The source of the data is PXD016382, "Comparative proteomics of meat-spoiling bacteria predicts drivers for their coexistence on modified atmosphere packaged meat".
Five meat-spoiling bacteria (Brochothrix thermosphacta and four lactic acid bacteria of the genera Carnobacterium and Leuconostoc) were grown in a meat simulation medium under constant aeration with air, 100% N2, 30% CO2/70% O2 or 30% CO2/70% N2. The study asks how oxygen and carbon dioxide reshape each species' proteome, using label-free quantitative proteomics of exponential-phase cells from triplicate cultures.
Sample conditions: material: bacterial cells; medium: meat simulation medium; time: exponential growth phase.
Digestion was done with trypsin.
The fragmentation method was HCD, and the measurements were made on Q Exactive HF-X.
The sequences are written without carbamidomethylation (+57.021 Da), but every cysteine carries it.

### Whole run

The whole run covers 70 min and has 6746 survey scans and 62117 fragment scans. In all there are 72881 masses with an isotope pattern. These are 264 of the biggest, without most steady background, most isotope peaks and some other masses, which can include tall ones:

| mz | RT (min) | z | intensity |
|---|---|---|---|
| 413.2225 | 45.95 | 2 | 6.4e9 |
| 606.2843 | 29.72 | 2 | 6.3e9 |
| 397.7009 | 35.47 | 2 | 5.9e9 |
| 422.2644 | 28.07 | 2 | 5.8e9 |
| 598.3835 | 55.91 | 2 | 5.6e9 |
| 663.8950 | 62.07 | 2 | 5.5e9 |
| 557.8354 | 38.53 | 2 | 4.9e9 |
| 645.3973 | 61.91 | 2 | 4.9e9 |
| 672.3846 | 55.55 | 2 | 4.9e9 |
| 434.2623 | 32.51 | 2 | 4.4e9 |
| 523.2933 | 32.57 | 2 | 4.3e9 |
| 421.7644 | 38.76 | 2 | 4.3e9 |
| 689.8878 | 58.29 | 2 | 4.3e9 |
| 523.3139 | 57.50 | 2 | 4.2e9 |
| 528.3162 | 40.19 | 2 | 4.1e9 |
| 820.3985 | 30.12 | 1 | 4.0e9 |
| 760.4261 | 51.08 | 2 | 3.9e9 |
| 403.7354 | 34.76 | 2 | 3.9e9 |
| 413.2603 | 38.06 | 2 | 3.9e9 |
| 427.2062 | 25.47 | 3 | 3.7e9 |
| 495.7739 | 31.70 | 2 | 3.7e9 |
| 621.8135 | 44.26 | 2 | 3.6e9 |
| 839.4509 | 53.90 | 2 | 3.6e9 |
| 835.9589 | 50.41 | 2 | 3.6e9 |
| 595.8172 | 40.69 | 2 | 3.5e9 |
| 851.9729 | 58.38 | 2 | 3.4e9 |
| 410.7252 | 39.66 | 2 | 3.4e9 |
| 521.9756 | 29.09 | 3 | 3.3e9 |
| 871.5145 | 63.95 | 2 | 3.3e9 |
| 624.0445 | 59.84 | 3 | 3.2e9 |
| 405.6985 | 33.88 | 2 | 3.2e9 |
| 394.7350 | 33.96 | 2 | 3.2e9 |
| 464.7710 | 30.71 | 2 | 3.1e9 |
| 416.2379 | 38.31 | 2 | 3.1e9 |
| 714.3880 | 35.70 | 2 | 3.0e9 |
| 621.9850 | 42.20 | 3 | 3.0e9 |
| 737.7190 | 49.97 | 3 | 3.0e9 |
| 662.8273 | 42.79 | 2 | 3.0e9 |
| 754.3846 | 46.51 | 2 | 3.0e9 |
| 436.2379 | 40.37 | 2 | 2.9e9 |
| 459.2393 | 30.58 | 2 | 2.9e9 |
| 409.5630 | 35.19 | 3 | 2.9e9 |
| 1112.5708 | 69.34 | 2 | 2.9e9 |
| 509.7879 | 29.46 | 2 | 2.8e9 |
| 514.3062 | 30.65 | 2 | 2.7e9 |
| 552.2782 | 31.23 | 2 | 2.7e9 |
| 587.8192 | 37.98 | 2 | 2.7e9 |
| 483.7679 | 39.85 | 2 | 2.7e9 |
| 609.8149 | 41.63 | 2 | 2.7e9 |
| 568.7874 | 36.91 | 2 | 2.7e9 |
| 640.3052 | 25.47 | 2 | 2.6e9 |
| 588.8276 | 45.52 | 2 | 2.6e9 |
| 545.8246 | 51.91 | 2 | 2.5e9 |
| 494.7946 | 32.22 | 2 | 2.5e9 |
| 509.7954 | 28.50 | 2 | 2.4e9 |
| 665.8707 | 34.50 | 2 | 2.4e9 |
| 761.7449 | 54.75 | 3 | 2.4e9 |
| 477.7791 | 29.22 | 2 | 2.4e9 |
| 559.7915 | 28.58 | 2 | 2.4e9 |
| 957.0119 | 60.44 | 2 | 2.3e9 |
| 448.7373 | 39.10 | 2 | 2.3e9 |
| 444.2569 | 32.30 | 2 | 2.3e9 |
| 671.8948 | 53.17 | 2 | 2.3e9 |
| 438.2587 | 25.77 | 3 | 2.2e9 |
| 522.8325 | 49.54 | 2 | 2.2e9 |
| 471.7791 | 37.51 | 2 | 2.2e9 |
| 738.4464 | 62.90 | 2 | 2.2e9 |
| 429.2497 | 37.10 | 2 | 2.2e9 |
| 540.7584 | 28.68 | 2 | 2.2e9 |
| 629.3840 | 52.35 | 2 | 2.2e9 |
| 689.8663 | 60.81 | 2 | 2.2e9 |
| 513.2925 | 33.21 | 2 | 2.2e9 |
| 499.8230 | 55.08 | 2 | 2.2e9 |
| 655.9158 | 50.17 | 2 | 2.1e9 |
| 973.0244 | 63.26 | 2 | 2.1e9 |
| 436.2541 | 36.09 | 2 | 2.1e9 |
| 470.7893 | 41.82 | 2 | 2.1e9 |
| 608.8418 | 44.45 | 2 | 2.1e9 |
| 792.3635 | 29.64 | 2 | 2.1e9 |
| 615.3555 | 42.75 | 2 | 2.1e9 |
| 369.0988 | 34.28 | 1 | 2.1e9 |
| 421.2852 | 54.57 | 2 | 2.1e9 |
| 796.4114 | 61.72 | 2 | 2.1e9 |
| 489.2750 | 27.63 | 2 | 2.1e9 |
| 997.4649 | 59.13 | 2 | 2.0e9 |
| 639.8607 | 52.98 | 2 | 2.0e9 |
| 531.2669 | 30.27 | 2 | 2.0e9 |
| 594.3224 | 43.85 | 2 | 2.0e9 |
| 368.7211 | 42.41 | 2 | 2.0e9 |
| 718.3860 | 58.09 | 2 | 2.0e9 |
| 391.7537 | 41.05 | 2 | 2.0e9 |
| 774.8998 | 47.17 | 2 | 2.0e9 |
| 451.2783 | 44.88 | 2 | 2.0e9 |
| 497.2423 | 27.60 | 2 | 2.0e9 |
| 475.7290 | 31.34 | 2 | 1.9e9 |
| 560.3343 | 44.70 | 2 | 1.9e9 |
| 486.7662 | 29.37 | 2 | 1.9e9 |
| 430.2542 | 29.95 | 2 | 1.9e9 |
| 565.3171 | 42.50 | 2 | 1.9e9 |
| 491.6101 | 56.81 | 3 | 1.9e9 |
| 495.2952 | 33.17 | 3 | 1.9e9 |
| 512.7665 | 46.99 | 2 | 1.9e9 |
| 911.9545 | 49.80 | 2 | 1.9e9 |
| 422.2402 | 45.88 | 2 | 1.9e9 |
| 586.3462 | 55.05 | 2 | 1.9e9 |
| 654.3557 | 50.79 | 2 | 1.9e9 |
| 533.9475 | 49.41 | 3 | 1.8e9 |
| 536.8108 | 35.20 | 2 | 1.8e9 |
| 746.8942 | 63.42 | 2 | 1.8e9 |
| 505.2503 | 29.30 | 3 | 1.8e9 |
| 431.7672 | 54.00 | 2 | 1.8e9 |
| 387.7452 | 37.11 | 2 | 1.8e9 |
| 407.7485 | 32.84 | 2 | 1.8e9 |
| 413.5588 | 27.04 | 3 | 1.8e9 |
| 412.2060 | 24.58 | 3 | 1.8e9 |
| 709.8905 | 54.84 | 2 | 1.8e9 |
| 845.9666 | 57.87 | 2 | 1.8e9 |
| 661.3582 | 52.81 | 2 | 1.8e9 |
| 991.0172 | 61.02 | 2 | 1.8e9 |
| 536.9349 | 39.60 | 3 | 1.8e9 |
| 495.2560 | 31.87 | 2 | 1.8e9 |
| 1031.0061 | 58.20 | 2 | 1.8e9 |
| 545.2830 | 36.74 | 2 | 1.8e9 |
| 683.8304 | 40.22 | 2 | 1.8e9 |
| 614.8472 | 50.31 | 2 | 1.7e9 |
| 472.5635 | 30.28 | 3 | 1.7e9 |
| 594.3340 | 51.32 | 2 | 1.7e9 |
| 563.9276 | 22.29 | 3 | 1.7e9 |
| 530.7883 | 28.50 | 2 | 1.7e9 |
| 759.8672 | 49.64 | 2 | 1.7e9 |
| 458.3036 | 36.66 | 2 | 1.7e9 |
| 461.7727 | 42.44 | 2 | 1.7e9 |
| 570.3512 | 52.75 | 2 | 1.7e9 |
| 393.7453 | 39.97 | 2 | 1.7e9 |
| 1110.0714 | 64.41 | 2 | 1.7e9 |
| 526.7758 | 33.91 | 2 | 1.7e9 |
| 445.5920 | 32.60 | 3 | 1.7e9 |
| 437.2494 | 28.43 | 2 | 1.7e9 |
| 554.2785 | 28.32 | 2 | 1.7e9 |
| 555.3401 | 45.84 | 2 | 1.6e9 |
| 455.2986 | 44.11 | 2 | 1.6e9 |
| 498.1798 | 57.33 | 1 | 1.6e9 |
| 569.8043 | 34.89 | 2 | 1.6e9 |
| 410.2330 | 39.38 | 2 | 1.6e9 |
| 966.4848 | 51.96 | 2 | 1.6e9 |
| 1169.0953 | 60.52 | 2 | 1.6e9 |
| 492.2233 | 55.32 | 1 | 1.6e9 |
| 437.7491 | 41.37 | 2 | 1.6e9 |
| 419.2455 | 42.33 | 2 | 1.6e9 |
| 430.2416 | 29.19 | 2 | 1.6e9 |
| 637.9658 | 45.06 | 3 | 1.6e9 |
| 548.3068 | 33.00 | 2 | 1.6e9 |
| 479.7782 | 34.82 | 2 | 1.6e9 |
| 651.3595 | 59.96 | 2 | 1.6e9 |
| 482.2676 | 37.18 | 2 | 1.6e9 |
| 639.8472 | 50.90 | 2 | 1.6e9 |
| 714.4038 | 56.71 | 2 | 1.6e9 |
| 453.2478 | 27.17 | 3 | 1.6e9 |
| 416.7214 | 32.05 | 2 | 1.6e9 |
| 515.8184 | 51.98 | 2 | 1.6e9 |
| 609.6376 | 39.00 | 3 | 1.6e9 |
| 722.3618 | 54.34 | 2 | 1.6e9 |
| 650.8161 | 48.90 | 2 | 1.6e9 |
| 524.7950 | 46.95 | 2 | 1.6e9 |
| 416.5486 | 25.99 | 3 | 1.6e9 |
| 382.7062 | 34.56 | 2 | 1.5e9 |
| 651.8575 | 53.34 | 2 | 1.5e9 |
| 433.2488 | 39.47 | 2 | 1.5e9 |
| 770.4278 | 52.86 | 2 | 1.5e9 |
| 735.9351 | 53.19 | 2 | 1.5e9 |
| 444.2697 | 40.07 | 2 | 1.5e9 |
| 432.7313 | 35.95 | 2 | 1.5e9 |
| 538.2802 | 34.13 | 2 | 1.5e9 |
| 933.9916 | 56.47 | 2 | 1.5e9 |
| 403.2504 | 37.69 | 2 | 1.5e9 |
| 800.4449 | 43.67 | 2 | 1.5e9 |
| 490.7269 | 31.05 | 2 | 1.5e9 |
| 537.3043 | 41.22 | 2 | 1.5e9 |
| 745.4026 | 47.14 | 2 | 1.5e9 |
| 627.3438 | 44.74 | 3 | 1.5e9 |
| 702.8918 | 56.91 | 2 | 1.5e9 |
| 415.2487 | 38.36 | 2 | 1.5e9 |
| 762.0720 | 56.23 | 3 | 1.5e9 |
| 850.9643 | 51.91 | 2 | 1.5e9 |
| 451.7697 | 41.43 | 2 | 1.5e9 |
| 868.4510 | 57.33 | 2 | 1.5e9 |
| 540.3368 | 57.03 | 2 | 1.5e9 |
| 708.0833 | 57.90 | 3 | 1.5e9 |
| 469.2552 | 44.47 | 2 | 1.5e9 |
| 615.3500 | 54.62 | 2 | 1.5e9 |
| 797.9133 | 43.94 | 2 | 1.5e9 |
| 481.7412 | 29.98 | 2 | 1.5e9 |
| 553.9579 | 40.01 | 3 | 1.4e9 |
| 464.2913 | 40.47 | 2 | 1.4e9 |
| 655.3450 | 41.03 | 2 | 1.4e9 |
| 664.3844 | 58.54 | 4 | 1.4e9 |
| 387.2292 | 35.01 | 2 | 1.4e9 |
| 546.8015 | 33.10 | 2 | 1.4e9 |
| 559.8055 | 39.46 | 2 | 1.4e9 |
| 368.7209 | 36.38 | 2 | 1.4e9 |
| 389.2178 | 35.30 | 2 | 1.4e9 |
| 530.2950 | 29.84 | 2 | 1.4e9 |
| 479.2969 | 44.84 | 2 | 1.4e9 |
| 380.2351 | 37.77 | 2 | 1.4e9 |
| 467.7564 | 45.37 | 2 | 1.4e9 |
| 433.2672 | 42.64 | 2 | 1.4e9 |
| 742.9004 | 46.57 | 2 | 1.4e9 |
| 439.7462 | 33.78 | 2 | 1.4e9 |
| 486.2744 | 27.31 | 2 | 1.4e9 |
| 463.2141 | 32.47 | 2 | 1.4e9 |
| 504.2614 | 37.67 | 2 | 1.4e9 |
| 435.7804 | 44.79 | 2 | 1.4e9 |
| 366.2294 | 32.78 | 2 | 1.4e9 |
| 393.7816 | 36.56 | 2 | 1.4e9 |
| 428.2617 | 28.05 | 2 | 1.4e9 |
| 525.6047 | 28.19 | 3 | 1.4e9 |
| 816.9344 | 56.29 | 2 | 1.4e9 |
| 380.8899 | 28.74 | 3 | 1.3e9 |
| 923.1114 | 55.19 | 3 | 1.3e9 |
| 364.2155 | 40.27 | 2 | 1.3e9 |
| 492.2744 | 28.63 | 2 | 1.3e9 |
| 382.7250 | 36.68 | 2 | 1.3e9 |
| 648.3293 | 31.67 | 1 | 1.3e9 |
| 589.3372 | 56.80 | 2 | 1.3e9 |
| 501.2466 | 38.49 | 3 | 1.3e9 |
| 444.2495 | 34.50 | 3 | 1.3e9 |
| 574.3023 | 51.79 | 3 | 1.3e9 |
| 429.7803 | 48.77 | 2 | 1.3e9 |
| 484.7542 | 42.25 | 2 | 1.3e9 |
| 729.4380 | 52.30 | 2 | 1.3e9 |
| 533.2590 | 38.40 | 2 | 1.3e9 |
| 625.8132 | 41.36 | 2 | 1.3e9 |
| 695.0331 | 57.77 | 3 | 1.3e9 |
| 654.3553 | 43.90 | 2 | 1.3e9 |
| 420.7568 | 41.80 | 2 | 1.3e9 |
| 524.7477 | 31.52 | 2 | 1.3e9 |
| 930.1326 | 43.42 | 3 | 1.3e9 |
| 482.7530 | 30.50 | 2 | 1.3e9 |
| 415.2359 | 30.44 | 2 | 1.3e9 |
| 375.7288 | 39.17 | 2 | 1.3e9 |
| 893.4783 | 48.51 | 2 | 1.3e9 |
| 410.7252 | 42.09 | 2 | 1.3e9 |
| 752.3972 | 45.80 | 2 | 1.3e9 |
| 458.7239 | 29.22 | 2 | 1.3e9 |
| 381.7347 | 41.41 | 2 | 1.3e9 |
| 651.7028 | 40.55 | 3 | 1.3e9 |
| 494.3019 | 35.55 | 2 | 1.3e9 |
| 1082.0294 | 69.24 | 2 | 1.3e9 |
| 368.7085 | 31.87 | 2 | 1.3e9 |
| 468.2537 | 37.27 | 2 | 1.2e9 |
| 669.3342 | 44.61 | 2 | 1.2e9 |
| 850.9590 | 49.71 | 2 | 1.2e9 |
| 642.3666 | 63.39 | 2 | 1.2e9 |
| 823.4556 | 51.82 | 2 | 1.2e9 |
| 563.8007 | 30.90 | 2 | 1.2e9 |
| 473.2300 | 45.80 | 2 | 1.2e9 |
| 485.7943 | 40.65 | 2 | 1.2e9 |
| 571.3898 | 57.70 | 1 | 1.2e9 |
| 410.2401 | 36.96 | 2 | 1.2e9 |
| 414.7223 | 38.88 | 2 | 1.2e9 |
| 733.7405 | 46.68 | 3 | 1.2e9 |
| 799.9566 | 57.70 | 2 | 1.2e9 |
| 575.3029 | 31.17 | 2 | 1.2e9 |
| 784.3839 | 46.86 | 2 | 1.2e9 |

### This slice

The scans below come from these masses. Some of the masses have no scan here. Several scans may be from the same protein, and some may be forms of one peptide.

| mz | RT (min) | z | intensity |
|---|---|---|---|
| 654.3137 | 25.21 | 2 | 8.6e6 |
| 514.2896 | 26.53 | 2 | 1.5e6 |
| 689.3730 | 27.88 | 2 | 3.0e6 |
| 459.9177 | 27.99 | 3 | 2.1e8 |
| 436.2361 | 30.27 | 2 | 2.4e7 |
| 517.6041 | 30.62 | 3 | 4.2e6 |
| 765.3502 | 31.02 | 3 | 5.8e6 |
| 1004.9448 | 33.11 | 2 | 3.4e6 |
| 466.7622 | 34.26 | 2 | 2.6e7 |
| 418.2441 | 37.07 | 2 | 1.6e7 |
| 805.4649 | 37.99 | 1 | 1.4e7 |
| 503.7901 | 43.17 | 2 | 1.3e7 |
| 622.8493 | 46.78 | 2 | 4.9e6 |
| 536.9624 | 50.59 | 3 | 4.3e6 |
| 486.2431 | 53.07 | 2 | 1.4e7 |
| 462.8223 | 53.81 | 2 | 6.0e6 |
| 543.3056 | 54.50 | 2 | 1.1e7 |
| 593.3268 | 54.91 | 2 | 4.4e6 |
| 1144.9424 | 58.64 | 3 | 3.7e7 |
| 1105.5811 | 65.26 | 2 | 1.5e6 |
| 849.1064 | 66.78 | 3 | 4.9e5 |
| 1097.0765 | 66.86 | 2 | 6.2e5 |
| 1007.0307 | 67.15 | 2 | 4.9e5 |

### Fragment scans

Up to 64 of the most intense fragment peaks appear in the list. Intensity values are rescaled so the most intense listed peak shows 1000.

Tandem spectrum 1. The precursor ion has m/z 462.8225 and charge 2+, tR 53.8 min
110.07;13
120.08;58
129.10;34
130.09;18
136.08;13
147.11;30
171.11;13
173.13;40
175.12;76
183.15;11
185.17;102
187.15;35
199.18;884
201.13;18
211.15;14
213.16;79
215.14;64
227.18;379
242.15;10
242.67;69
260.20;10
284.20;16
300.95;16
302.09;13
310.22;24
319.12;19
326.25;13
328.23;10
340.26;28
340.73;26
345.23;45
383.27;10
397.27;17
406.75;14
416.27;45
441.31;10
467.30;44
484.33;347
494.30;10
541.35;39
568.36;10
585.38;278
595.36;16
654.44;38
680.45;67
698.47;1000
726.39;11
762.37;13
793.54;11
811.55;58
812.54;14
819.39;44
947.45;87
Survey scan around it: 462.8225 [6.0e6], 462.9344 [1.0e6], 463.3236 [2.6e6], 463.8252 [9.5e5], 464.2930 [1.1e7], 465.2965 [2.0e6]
Best match: LILTPLVR [99%]
From: Undecaprenyl-phosphate alpha-N-acetylglucosaminyl 1-phosphate transferase (CKN69_00290, A0A2R7ZXQ9)
Fragment annotation: y(1) (175.12), y(4) (484.33), y(4)++ (242.67), y(5) (585.38), y(6) (698.47), y(7) (811.55), b(2) (227.18), b(3) (340.26), b(4) (441.31), y(4)-NH3 (467.30), y(5)-NH3 (568.36), y(6)-H2O (680.45), y(6)-H2O++ (340.73), y(7)-H2O (793.54), y(7)-H2O++ (397.27), a(2) (199.18), int. PL-CO (183.15), int. LV-CO (185.17), int. LT-CO (187.15), int. PL (211.15), int. LV (213.16), int. LT (215.14), int. PLV (310.22), int. ILT (328.23)

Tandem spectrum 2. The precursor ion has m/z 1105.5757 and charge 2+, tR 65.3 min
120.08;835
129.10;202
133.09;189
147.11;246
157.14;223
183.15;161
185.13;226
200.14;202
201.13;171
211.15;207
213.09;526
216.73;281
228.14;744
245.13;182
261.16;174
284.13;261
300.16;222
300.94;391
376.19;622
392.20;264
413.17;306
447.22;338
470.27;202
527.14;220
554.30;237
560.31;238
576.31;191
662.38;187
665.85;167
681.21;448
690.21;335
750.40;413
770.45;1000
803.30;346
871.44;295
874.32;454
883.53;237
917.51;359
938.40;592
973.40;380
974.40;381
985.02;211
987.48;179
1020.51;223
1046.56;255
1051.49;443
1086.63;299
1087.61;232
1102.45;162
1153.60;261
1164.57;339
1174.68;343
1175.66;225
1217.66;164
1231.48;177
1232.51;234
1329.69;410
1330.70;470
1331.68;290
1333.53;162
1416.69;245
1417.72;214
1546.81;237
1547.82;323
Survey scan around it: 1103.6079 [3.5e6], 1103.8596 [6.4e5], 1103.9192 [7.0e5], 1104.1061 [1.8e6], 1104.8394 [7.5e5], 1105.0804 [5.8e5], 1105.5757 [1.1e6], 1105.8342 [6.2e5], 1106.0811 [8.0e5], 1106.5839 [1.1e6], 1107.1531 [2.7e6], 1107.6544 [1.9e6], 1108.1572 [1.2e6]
Best match: LFDISLDQLILGDEQM(+15.99)TNK picked at isotope +1 [85%]
From: Transcriptional regulator (CKN69_13030, A0A7Z8CWV9)
Fragment annotation: y(1) (147.11), y(8) (938.40), y(9) (1051.49), y(10) (1164.57), b(2) (261.16), b(3) (376.19), b(5) (576.31), y(1)-H2O (129.10), y(9)-CH4SO (987.48), immonium F (120.08)

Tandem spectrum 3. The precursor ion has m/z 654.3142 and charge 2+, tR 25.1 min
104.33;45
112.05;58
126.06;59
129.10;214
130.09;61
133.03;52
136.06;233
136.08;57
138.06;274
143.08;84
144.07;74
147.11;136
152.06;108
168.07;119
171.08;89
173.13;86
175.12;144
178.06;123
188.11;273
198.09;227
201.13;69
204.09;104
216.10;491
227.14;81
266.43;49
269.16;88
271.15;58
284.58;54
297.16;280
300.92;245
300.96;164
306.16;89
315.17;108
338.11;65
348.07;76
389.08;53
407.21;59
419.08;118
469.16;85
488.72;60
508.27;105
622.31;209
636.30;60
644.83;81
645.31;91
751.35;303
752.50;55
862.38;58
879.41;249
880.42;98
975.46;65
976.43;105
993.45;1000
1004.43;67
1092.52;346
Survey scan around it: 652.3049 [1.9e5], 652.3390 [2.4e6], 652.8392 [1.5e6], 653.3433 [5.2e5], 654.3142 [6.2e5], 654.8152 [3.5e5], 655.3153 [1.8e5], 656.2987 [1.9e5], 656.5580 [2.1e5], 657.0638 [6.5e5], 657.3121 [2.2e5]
Best match: NTVNQENTTMR [99%]
From: VOC family protein (MX635_10070, A0AAW8RCA3)
Fragment annotation: y(1) (175.12), y(2) (306.16), y(3) (407.21), y(4) (508.27), y(5) (622.31), y(6) (751.35), y(7) (879.41), y(8) (993.45), y(9) (1092.52), b(2) (216.10), b(3) (315.17), y(7)-NH3 (862.38), y(8)-NH3 (976.43), y(8)-NH3++ (488.72), b(2)-H2O (198.09), b(3)-H2O (297.16), a(2) (188.11), int. TV-CO (173.13), int. TV (201.13)

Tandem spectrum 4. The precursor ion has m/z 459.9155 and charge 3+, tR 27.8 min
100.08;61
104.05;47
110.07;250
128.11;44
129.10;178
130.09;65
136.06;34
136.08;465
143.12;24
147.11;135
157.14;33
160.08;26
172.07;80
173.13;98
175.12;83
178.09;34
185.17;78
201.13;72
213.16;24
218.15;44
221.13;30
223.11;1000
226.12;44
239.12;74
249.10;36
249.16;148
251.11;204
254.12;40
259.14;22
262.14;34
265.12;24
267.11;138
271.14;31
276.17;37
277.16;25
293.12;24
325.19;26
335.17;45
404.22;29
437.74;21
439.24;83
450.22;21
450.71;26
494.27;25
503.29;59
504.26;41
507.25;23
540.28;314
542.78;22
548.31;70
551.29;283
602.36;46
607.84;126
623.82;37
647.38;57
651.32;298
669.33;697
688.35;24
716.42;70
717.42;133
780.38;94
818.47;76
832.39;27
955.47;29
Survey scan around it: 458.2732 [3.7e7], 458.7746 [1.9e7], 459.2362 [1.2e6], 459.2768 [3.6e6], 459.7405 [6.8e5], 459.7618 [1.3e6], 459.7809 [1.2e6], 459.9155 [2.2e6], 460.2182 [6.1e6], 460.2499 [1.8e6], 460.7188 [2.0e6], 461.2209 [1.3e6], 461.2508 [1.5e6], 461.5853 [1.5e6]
Best match: YLNNRPISSADK [99%]
From: Undecaprenyl-phosphate alpha-N-acetylglucosaminyl 1-phosphate transferase (CKN69_00290, A0A2R7ZXQ9)
Fragment annotation: y(1) (147.11), y(2) (262.14), y(5) (507.25), y(9)++ (494.27), y(10)++ (551.29), y(11)++ (607.84), b(2) (277.16), y(1)-H2O (129.10), y(1)-NH3 (130.09), y(10)-NH3++ (542.78), a(2) (249.16), immonium Y (136.08)

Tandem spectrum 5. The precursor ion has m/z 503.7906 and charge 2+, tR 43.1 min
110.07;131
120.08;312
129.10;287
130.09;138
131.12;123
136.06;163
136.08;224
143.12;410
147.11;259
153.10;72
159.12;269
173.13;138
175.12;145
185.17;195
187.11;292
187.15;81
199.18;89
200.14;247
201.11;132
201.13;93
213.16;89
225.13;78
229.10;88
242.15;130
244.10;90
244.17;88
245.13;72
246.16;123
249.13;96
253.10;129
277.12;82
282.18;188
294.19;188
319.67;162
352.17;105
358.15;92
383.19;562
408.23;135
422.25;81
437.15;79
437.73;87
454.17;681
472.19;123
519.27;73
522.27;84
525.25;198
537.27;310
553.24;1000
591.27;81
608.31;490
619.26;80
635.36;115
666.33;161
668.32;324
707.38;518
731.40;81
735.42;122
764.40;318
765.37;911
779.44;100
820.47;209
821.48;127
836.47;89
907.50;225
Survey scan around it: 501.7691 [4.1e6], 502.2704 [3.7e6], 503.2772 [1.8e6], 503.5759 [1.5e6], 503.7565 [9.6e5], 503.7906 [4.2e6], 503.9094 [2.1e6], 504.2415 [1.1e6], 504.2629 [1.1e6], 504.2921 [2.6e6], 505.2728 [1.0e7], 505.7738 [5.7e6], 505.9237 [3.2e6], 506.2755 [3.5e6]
Best match: VSIVADQFK [99%]
From: VOC family protein (MX635_10070, A0AAW8RCA3)
Fragment annotation: y(1) (147.11), y(2) (294.19), y(3) (422.25), y(4) (537.27), y(5) (608.31), y(6) (707.38), y(7) (820.47), y(8) (907.50), b(2) (187.11), y(1)-H2O (129.10), y(1)-NH3 (130.09), y(4)-H2O (519.27), b(3)-H2O (282.18), a(2) (159.12), immonium F (120.08)

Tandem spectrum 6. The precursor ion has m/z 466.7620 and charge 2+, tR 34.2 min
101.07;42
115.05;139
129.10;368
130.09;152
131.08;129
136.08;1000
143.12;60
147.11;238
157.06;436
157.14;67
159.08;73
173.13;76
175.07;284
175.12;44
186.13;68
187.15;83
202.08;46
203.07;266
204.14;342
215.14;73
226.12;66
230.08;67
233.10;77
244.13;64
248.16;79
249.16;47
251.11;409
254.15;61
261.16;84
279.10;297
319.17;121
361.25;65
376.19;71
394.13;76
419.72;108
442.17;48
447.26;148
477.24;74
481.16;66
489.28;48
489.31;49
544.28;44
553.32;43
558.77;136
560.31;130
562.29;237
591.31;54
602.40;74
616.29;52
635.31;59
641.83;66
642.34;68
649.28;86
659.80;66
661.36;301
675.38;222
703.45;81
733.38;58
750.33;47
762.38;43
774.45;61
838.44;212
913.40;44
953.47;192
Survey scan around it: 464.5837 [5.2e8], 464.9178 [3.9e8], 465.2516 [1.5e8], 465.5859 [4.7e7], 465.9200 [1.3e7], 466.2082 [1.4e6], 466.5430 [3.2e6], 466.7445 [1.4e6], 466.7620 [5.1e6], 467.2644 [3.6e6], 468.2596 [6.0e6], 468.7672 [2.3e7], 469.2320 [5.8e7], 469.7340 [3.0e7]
Best match: NDTIQLTK [90%]
From: Phosphatase (CKN69_12050, A0A5F0MZV2)
Fragment annotation: y(1) (147.11), y(2) (248.16), y(3) (361.25), y(4) (489.31), y(5) (602.40), y(6) (703.45), b(2) (230.08), y(1)-H2O (129.10), y(1)-NH3 (130.09), a(2) (202.08), immonium Q (101.07)

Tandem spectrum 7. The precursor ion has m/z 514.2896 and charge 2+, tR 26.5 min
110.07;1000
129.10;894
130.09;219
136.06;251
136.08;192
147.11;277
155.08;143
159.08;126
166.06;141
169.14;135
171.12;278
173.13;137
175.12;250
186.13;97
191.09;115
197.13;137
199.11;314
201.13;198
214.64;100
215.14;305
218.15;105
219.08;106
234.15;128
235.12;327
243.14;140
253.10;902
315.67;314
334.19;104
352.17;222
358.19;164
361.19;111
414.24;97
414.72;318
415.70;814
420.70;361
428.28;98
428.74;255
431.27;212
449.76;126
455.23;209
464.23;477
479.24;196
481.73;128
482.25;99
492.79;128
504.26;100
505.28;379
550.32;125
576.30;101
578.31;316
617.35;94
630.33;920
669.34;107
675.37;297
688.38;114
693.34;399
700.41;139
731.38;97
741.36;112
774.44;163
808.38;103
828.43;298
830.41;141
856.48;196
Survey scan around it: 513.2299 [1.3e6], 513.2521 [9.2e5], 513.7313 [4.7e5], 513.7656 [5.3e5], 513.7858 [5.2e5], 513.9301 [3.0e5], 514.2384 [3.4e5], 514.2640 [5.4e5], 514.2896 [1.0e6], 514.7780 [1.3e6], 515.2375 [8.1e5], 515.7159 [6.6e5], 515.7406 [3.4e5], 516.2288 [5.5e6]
Best match: no peptide assigned

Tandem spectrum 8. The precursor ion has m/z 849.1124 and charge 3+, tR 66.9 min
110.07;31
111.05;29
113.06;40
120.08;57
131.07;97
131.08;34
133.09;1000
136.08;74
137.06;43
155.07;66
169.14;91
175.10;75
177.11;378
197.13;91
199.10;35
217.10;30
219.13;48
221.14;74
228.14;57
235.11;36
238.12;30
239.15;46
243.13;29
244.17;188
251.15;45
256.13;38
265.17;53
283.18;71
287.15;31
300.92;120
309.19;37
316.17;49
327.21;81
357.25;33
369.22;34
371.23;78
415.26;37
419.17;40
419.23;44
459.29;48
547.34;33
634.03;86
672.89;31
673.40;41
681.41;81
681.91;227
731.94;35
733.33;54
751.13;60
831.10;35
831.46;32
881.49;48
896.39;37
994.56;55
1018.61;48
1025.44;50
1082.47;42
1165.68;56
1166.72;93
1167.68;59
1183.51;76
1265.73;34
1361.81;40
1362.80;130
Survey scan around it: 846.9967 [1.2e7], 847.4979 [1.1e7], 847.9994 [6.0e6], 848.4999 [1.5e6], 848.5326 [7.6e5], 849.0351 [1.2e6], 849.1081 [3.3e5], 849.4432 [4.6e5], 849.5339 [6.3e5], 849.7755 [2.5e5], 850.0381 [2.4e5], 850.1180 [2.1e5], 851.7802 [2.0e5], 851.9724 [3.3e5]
Best match: HLFYGDYEGTPGTLLTFFEIPK [90%]
From: VOC family protein (MX635_10070, A0AAW8RCA3)
Fragment annotation: y(2) (244.17), y(3) (357.25), y(7) (881.49), y(8) (994.56), y(11) (1265.73), y(12) (1362.80), b(2) (251.15), b(6) (733.33), b(7) (896.39), b(8) (1025.44), b(9) (1082.47), b(10) (1183.51), y(12)-H2O++ (672.89), immonium H (110.07), immonium F (120.08), immonium Y (136.08), y(12)-H2O++ isotope (673.40)

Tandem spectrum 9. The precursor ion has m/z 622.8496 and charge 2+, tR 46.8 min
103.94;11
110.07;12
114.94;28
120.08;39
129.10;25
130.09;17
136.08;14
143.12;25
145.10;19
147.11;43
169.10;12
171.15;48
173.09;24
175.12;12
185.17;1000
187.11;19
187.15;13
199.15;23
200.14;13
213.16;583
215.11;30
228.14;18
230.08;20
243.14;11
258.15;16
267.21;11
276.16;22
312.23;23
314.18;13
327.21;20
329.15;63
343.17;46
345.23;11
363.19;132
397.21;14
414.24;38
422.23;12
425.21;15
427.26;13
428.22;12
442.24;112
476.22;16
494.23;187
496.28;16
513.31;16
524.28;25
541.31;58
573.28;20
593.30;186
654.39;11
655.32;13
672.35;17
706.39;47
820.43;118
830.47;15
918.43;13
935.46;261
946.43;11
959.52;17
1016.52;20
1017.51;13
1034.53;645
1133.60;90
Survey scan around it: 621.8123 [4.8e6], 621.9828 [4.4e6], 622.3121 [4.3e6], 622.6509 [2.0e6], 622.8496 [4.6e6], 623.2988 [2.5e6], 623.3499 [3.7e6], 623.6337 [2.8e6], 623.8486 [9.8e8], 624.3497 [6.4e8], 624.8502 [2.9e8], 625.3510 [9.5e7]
Best match: TAIEAQLEEIK [90%]
From: VOC family protein (MX635_10070, A0AAW8RCA3)
Fragment annotation: y(1) (147.11), y(7) (830.47), y(8) (959.52), b(2) (173.09), y(1)-NH3 (130.09), b(4)-H2O (397.21), a(2) (145.10)

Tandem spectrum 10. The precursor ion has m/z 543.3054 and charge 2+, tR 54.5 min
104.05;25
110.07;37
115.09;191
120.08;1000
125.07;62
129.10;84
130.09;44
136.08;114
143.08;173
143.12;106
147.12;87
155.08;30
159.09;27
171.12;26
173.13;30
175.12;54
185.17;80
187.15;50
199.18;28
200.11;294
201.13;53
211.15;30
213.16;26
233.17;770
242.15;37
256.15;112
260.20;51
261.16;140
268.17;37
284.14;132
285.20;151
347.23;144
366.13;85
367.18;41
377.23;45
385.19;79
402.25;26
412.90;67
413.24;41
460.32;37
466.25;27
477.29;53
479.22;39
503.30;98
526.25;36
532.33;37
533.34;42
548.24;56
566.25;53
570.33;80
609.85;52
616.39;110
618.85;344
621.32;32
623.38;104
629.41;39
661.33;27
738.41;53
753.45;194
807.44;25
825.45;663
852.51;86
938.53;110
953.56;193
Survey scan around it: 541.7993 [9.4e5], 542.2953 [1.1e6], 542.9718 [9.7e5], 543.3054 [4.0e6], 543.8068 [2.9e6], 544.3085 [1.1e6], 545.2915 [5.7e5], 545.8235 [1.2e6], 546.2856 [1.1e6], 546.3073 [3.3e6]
Best match: FLSDYLSLK [99%]
From: VOC family protein (MX635_10070, A0AAW8RCA3)
Fragment annotation: y(1) (147.12), y(2) (260.20), y(3) (347.23), y(4) (460.32), y(5) (623.38), y(6) (738.41), y(7) (825.45), y(8) (938.53), b(2) (261.16), y(1)-H2O (129.10), y(1)-NH3 (130.09), y(7)-H2O (807.44), a(2) (233.17), int. LS-CO (173.13), int. LS (201.13), int. SDY (366.13), int. LSDY (479.22), immonium F (120.08), immonium Y (136.08)

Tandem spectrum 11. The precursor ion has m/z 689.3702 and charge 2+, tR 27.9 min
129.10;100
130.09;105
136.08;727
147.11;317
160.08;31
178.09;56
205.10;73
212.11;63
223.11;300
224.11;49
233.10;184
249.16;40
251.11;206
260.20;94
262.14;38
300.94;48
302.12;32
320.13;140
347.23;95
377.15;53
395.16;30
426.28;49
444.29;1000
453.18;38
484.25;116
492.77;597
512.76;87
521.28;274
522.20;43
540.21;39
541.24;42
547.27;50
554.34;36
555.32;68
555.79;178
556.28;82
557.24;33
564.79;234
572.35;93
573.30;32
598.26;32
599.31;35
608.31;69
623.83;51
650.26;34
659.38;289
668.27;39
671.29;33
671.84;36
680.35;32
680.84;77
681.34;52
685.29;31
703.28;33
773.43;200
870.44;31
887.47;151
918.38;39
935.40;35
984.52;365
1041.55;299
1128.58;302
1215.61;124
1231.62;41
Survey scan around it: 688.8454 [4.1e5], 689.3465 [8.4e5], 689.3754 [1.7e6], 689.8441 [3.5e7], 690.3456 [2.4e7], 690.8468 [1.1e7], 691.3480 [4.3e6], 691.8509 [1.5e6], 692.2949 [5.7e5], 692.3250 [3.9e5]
Best match: YLNNRPISSADK [40%]
From: Undecaprenyl-phosphate alpha-N-acetylglucosaminyl 1-phosphate transferase (CKN69_00290, A0A2R7ZXQ9), if the peptide is right
Fragment annotation: y(1) (147.11), y(2) (262.14), b(11) (1231.62), y(1)-NH3 (130.09), y(11)-NH3++ (599.31), a(2) (249.16), precursor-H2O++ (680.35), precursor-NH3++ (680.84), immonium Y (136.08)

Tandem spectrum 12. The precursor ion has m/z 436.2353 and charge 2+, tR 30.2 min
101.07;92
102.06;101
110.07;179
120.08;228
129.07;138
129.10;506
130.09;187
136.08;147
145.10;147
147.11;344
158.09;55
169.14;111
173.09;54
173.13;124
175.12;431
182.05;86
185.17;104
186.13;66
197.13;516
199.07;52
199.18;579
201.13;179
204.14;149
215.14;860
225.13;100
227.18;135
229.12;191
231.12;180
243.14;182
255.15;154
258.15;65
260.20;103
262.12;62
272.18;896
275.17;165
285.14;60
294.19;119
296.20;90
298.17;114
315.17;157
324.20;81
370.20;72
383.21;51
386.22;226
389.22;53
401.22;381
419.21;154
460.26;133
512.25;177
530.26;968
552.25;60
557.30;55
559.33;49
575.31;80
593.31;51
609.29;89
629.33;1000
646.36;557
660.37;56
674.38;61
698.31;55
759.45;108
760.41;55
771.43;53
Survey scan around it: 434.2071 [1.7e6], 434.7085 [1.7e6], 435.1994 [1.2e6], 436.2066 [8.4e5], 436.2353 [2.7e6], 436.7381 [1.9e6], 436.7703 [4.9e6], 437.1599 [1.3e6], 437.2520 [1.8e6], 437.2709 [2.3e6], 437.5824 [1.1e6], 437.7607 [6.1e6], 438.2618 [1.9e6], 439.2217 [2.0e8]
Best match: EIVEEPR [99%]
From: Phosphatase (CKN69_12050, A0A5F0MZV2)
Fragment annotation: y(1) (175.12), y(2) (272.18), y(3) (401.22), y(4) (530.26), y(5) (629.33), y(5)++ (315.17), b(2) (243.14), y(1)-NH3 (158.09), y(2)-NH3 (255.15), y(3)-H2O (383.21), y(4)-H2O (512.25), b(2)-H2O (225.13), b(3)-H2O (324.20), a(1) (102.06), a(2) (215.14), int. VE-CO (201.13), int. VE (229.12)
Probably co-isolated: IISVANQK [z=2] - y(1) (147.11), b(2) (227.18), y(2) (275.17), y(3) (389.22), y(4) (460.26), y(5) (559.33), y(6) (646.36), y(7) (759.45)

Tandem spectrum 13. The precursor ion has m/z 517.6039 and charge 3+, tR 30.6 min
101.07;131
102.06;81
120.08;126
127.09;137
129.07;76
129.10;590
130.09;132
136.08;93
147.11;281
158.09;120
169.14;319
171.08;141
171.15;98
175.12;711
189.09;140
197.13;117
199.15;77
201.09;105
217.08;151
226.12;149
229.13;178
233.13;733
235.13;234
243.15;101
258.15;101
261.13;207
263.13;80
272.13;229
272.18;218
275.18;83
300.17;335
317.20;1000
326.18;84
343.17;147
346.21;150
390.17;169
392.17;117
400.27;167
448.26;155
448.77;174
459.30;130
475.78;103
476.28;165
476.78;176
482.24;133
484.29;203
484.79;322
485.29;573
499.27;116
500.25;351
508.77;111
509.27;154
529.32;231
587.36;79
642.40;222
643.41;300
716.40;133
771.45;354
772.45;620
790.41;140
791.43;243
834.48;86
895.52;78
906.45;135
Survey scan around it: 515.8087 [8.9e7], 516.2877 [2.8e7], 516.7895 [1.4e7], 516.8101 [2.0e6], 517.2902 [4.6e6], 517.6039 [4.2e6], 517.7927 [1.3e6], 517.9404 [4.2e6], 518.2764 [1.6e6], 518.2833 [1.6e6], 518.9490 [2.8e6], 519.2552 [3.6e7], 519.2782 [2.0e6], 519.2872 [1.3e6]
Best match: TDNKFTQEQLAQK [90%]
From: Transcriptional regulator (CKN69_13030, A0A7Z8CWV9)
Fragment annotation: y(1) (147.11), y(2) (275.18), y(3) (346.21), y(4) (459.30), y(5) (587.36), y(6) (716.40), b(2) (217.08), y(1)-H2O (129.10), y(1)-NH3 (130.09), y(2)-NH3 (258.15), a(2) (189.09), immonium Q (101.07), immonium E (102.06), immonium F (120.08)
Probably co-isolated: M(+15.99)IEIEKPR [z=2] - y(1) (175.12), b(2) (261.13), y(2) (272.18), b(3) (390.17), y(3) (400.27), y(4) (529.32), y(5) (642.40), y(6) (771.45)

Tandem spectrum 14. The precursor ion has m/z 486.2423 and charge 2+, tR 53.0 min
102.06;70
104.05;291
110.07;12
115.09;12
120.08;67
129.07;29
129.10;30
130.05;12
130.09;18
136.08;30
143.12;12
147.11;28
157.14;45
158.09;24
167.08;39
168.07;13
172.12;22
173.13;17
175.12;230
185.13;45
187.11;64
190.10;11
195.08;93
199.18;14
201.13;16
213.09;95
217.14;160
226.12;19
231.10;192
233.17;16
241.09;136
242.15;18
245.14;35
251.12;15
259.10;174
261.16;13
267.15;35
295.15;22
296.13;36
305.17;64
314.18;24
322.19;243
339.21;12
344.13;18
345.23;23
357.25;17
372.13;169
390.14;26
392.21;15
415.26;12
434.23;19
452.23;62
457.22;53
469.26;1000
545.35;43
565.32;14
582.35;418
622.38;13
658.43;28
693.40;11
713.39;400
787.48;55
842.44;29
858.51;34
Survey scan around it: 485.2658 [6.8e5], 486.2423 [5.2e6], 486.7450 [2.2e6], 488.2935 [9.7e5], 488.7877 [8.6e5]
Best match: EEMIFFR [99%]
From: Phosphatase (CKN69_12050, A0A5F0MZV2)
Fragment annotation: y(1) (175.12), y(2) (322.19), y(3) (469.26), y(4) (582.35), y(5) (713.39), y(6) (842.44), b(2) (259.10), b(3) (390.14), y(1)-NH3 (158.09), y(2)-NH3 (305.17), y(3)-NH3 (452.23), y(4)-NH3 (565.32), b(2)-H2O (241.09), b(3)-H2O (372.13), a(1) (102.06), a(2) (231.10), int. MI-CO (217.14), int. IF-CO (233.17), int. MI (245.14), int. IF (261.16), int. FF-CO (267.15), int. FF (295.15), int. MIF (392.21), immonium M (104.05), immonium F (120.08)

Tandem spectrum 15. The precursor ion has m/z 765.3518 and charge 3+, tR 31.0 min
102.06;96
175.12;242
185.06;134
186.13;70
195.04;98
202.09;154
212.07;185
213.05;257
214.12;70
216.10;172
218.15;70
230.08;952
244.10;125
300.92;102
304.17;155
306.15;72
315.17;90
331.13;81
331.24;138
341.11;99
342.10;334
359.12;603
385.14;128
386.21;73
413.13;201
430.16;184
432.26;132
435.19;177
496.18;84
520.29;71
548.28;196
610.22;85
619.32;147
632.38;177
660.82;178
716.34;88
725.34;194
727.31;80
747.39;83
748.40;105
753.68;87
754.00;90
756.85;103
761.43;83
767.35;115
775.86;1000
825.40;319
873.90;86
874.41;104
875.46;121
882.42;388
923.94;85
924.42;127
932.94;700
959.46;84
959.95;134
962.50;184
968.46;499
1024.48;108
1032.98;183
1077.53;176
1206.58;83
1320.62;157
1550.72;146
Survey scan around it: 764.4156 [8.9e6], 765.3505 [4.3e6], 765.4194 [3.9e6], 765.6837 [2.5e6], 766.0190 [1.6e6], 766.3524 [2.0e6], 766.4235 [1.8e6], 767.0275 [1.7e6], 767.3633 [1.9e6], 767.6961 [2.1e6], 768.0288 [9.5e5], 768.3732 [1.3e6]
Best match: DNEATNVTENEDSNESLKER [99%]
From: Phosphatase (CKN69_12050, A0A5F0MZV2)
Fragment annotation: y(1) (175.12), y(2) (304.17), y(3) (432.26), y(5) (632.38), y(6) (761.43), y(8) (962.50), y(9) (1077.53), y(10) (1206.58), y(11) (1320.62), y(11)++ (660.82), y(12)++ (725.34), y(13) (1550.72), y(13)++ (775.86), y(14)++ (825.40), y(15)++ (882.42), y(16)++ (932.94), y(17)++ (968.46), y(18)++ (1032.98), b(2) (230.08), b(3) (359.12), b(4) (430.16), y(12)-H2O++ (716.34), y(13)-NH3++ (767.35), y(15)-NH3++ (873.90), y(16)-H2O++ (923.94), y(16)-NH3++ (924.42), y(17)-H2O++ (959.46), y(17)-NH3++ (959.95), y(18)-NH3++ (1024.48), b(2)-H2O (212.07), b(2)-NH3 (213.05), b(3)-H2O (341.11), b(3)-NH3 (342.10), b(4)-NH3 (413.13), a(2) (202.09), a(3) (331.13), int. NV-CO (186.13), int. NV (214.12), int. TN (216.10), int. NE (244.10), int. TNV (315.17), int. ATNV (386.21), immonium E (102.06), y(15)-NH3++ isotope (874.41)

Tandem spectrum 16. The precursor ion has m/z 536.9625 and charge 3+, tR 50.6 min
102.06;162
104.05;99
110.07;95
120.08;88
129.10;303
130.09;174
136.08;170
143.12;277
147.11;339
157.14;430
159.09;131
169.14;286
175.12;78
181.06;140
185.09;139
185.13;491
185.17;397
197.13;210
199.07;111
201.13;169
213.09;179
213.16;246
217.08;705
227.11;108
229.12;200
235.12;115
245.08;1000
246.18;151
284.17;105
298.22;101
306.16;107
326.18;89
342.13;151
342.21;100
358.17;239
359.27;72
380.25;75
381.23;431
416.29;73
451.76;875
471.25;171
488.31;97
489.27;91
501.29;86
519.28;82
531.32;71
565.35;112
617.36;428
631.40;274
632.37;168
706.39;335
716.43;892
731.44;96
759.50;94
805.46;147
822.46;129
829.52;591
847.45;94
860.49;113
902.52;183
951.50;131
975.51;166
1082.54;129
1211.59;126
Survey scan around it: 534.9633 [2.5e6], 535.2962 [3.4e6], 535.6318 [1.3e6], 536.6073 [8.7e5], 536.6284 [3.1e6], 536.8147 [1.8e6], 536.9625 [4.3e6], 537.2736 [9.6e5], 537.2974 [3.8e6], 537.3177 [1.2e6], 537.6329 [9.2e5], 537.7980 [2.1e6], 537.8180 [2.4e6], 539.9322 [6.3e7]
Best match: IALVEMEEQIAPHK picked at isotope +1 [99%]
From: VOC family protein (MX635_10070, A0AAW8RCA3)
Fragment annotation: y(1) (147.11), y(2) (284.17), y(3) (381.23), y(5) (565.35), y(7) (822.46), y(8) (951.50), y(9) (1082.54), y(10) (1211.59), b(2) (185.13), b(3) (298.22), y(1)-H2O (129.10), y(1)-NH3 (130.09), a(2) (157.14), int. APH (306.16), int. LVE (342.21), immonium E (102.06), immonium M (104.05), immonium H (110.07)

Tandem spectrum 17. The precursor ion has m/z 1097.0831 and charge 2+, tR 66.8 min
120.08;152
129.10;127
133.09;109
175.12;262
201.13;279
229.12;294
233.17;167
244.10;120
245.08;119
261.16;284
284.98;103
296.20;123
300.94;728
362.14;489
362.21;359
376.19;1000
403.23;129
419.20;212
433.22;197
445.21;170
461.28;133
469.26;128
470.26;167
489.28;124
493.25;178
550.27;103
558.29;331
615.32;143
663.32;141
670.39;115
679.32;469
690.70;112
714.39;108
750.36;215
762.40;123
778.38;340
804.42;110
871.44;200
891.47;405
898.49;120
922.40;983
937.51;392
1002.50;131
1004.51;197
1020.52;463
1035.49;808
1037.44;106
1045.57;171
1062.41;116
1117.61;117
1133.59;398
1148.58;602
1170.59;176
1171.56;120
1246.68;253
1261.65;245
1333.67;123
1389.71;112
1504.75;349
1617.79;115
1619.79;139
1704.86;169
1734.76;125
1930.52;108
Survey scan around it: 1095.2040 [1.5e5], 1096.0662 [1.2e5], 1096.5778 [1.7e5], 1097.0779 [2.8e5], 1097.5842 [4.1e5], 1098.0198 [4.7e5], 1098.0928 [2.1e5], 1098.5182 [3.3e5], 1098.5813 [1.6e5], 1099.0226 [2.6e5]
Best match: LFDISLDQLILGDEQMTNK [90%]
From: Transcriptional regulator (CKN69_13030, A0A7Z8CWV9)
Fragment annotation: y(3) (362.21), y(4) (493.25), y(6) (750.36), y(8) (922.40), y(9) (1035.49), y(10) (1148.58), y(11) (1261.65), y(12) (1389.71), y(13) (1504.75), y(14) (1617.79), y(15) (1704.86), b(2) (261.16), b(3) (376.19), b(4) (489.28), b(7) (804.42), b(9) (1045.57), y(1)-H2O (129.10), b(5)-H2O (558.29), a(2) (233.17), a(4) (461.28), int. IS (201.13), int. DI (229.12), int. DQ (244.10), int. DE (245.08), int. LDQL (470.26), immonium F (120.08)
Probably co-isolated: VDM(+15.99)VDDEELLELVEM(+15.99)EVR [z=2] - y(1) (175.12), y(3) (403.23), y(4) (550.27), y(5) (679.32), y(6) (778.38), y(7) (891.47), y(9) (1133.59), y(10) (1246.68), y(13) (1619.79)

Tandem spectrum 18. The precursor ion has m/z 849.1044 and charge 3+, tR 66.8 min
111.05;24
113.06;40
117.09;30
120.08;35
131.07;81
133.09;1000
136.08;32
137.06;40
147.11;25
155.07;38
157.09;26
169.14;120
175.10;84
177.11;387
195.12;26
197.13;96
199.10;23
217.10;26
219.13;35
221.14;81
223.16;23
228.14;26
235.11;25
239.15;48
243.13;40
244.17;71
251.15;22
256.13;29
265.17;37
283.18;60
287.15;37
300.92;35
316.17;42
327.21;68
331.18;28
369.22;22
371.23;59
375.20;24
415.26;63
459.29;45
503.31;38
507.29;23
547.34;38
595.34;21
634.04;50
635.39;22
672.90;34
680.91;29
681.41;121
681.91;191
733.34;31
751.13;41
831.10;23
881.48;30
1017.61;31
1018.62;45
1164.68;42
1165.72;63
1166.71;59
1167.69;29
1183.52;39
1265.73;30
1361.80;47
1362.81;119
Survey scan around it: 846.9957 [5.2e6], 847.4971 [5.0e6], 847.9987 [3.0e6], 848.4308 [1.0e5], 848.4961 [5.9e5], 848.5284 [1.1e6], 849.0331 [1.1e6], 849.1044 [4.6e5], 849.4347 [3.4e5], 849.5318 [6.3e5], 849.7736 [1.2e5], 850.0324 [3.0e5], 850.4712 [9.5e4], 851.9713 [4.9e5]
Same precursor as scan 8 and at about the same time. Shared peaks include that scan's b(2), b(6), b(10), y(2), y(7) and y(11).
Best match: HLFYGDYEGTPGTLLTFFEIPK [90%]
From: VOC family protein (MX635_10070, A0AAW8RCA3)
Fragment annotation: y(1) (147.11), y(2) (244.17), y(7) (881.48), y(11) (1265.73), b(2) (251.15), b(6) (733.34), b(10) (1183.52), a(2) (223.16), immonium F (120.08), immonium Y (136.08)

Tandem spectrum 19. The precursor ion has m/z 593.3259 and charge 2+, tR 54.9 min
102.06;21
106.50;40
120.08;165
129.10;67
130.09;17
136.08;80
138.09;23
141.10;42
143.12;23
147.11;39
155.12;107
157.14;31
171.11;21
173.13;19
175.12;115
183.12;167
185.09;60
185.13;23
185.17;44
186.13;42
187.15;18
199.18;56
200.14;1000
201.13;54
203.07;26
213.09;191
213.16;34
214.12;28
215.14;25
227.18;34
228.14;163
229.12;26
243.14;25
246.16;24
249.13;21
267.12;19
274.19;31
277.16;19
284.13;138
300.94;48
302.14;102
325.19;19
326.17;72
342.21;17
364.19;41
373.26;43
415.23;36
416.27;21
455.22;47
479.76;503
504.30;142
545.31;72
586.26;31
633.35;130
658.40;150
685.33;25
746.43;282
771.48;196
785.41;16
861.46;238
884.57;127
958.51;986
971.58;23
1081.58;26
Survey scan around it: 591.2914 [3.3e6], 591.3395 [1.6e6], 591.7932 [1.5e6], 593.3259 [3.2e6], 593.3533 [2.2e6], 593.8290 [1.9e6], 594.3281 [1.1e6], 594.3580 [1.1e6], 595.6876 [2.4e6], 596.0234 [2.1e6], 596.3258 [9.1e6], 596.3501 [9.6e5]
Best match: NLPDLEMVVR [99%]
From: Transcriptional regulator (CKN69_13030, A0A7Z8CWV9)
Fragment annotation: y(1) (175.12), y(2) (274.19), y(3) (373.26), y(4) (504.30), y(5) (633.35), y(6) (746.43), y(7) (861.46), y(8) (958.51), y(8)++ (479.76), b(2) (228.14), b(3) (325.19), a(2) (200.14), int. PD-CO (185.09), int. DL-CO (201.13), int. PD (213.09), int. LE-CO (215.14), int. DL (229.12), int. LE (243.14), int. LPD (326.17), int. PDLE (455.22), int. PDLEM (586.26), int. PDLEMV (685.33), immonium E (102.06)
Probably co-isolated: DSVILLEQIR [z=2] - b(2) (203.07), b(3) (302.14), b(4) (415.23), y(3) (416.27), y(4) (545.31), y(5) (658.40), y(6) (771.48), y(7) (884.57)

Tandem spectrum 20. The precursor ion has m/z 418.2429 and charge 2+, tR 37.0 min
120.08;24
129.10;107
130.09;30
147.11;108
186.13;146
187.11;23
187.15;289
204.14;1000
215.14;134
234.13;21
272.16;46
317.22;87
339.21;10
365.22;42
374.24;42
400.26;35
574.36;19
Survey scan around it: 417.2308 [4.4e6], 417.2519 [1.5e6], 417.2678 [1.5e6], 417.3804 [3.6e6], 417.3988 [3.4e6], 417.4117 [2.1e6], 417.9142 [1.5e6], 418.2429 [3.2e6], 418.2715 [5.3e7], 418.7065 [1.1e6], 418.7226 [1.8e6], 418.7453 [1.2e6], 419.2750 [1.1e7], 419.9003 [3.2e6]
Best match: NFIQVSK [90%]
From: Phosphatase (CKN69_12050, A0A5F0MZV2)
Fragment annotation: y(1) (147.11), y(5) (574.36), y(1)-NH3 (130.09), a(2) (234.13), immonium F (120.08)

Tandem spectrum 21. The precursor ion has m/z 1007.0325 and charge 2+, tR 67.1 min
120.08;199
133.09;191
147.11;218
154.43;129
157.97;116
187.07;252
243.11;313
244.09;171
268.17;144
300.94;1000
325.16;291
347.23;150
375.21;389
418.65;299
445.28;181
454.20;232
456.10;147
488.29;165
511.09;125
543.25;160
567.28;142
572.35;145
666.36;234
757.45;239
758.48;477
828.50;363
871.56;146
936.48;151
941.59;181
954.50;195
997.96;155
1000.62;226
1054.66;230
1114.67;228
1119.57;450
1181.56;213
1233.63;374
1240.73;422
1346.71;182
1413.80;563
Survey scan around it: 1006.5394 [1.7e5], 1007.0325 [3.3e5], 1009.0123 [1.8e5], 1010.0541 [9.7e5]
Best match: none found

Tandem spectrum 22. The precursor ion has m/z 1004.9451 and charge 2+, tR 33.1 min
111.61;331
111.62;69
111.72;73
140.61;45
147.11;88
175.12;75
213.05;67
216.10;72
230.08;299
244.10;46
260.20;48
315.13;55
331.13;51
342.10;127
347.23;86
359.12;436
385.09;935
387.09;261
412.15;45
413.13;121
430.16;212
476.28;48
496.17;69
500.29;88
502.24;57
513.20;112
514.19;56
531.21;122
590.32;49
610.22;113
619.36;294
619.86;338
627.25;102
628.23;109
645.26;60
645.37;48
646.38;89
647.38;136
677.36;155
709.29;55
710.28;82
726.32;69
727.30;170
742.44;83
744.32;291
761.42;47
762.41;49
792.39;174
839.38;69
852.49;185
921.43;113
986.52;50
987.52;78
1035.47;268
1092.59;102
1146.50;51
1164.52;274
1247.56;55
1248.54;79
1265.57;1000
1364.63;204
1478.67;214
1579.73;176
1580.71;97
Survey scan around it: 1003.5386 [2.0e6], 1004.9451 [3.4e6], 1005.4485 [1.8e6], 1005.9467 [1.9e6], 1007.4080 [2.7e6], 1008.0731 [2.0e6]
Relative to scan 15, the neutral mass is about 285.16 Da lighter. The peaks in common include scan 15's b(2), b(3) and b(4). Shifted by that mass: that scan's y(5) to 347.23 (y(3) here), y(6) to 476.28 (y(4) here), y(8) to 677.36 (y(6) here), y(9) to 792.39 (y(7) here), y(10) to 921.43 (y(8) here).
Best match: DNEATNVTENEDSNESLK [99%]
From: Phosphatase (CKN69_12050, A0A5F0MZV2)
Fragment annotation: y(1) (147.11), y(2) (260.20), y(3) (347.23), y(4) (476.28), y(5) (590.32), y(6) (677.36), y(7) (792.39), y(8) (921.43), y(9) (1035.47), y(10) (1164.52), y(11) (1265.57), y(12) (1364.63), y(13) (1478.67), y(14) (1579.73), b(2) (230.08), b(3) (359.12), b(4) (430.16), b(5) (531.21), b(6) (645.26), b(7) (744.32), y(10)-H2O (1146.50), y(11)-H2O (1247.56), y(11)-NH3 (1248.54), b(2)-NH3 (213.05), b(3)-NH3 (342.10), b(4)-H2O (412.15), b(4)-NH3 (413.13), b(5)-H2O (513.20), b(5)-NH3 (514.19), b(6)-H2O (627.25), b(6)-NH3 (628.23), b(7)-H2O (726.32), b(7)-NH3 (727.30), a(3) (331.13), int. TN (216.10), int. NE (244.10), int. NEA (315.13)

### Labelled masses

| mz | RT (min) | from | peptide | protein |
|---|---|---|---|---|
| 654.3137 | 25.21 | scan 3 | NTVNQENTTMR | VOC family protein (A0AAW8RCA3) |
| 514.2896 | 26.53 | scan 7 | unknown | - |
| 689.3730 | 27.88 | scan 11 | YLNNRPISSADK (only a guess) | Undecaprenyl-phosphate alpha-N-acetylglucosaminyl 1-phosphate transferase (A0A2R7ZXQ9), if the peptide is right |
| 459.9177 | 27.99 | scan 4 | YLNNRPISSADK | Undecaprenyl-phosphate alpha-N-acetylglucosaminyl 1-phosphate transferase (A0A2R7ZXQ9) |
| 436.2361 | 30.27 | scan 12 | EIVEEPR | Phosphatase (A0A5F0MZV2) |
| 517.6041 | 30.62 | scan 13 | TDNKFTQEQLAQK | Transcriptional regulator (A0A7Z8CWV9) |
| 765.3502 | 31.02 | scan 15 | DNEATNVTENEDSNESLKER | Phosphatase (A0A5F0MZV2) |
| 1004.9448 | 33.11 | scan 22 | DNEATNVTENEDSNESLK | Phosphatase (A0A5F0MZV2) |
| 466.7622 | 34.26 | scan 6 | NDTIQLTK | Phosphatase (A0A5F0MZV2) |
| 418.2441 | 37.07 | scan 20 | NFIQVSK | Phosphatase (A0A5F0MZV2) |
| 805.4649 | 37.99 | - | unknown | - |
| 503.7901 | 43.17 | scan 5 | VSIVADQFK | VOC family protein (A0AAW8RCA3) |
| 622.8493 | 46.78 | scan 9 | TAIEAQLEEIK | VOC family protein (A0AAW8RCA3) |
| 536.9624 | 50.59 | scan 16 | IALVEMEEQIAPHK picked at isotope +1 | VOC family protein (A0AAW8RCA3) |
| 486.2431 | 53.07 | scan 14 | EEMIFFR | Phosphatase (A0A5F0MZV2) |
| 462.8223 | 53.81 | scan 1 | LILTPLVR | Undecaprenyl-phosphate alpha-N-acetylglucosaminyl 1-phosphate transferase (A0A2R7ZXQ9) |
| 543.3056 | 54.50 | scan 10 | FLSDYLSLK | VOC family protein (A0AAW8RCA3) |
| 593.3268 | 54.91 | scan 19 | NLPDLEMVVR | Transcriptional regulator (A0A7Z8CWV9) |
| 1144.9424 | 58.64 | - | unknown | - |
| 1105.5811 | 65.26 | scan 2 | LFDISLDQLILGDEQM(+15.99)TNK picked at isotope +1 | Transcriptional regulator (A0A7Z8CWV9) |
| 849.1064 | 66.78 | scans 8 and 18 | HLFYGDYEGTPGTLLTFFEIPK | VOC family protein (A0AAW8RCA3) |
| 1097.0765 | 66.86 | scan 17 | LFDISLDQLILGDEQMTNK | Transcriptional regulator (A0A7Z8CWV9) |
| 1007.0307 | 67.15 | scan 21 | unknown | - |

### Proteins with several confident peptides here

- Scans 1 and 4: 2 peptides of Undecaprenyl-phosphate alpha-N-acetylglucosaminyl 1-phosphate transferase (CKN69_00290, A0A2R7ZXQ9). These scans cover residues 19-26 and 265-276 of its 364 residues. Scan 11 may belong here too.
- Scans 2, 13, 17 and 19: 3 peptides of Transcriptional regulator (CKN69_13030, A0A7Z8CWV9). These scans cover residues 12-24, 40-49 and 53-71 of its 148 residues.
- Scans 3, 5, 8, 9, 10, 16 and 18: 6 peptides of VOC family protein (MX635_10070, A0AAW8RCA3). These scans cover residues 33-65, 119-132, 151-159, 164-172 and 287-297 of its 297 residues.
- Scans 6, 12, 14, 15, 20 and 22: 6 peptides of Phosphatase (CKN69_12050, A0A5F0MZV2). These scans cover residues 90-96, 112-118, 126-133, 138-144 and 227-246 of its 247 residues.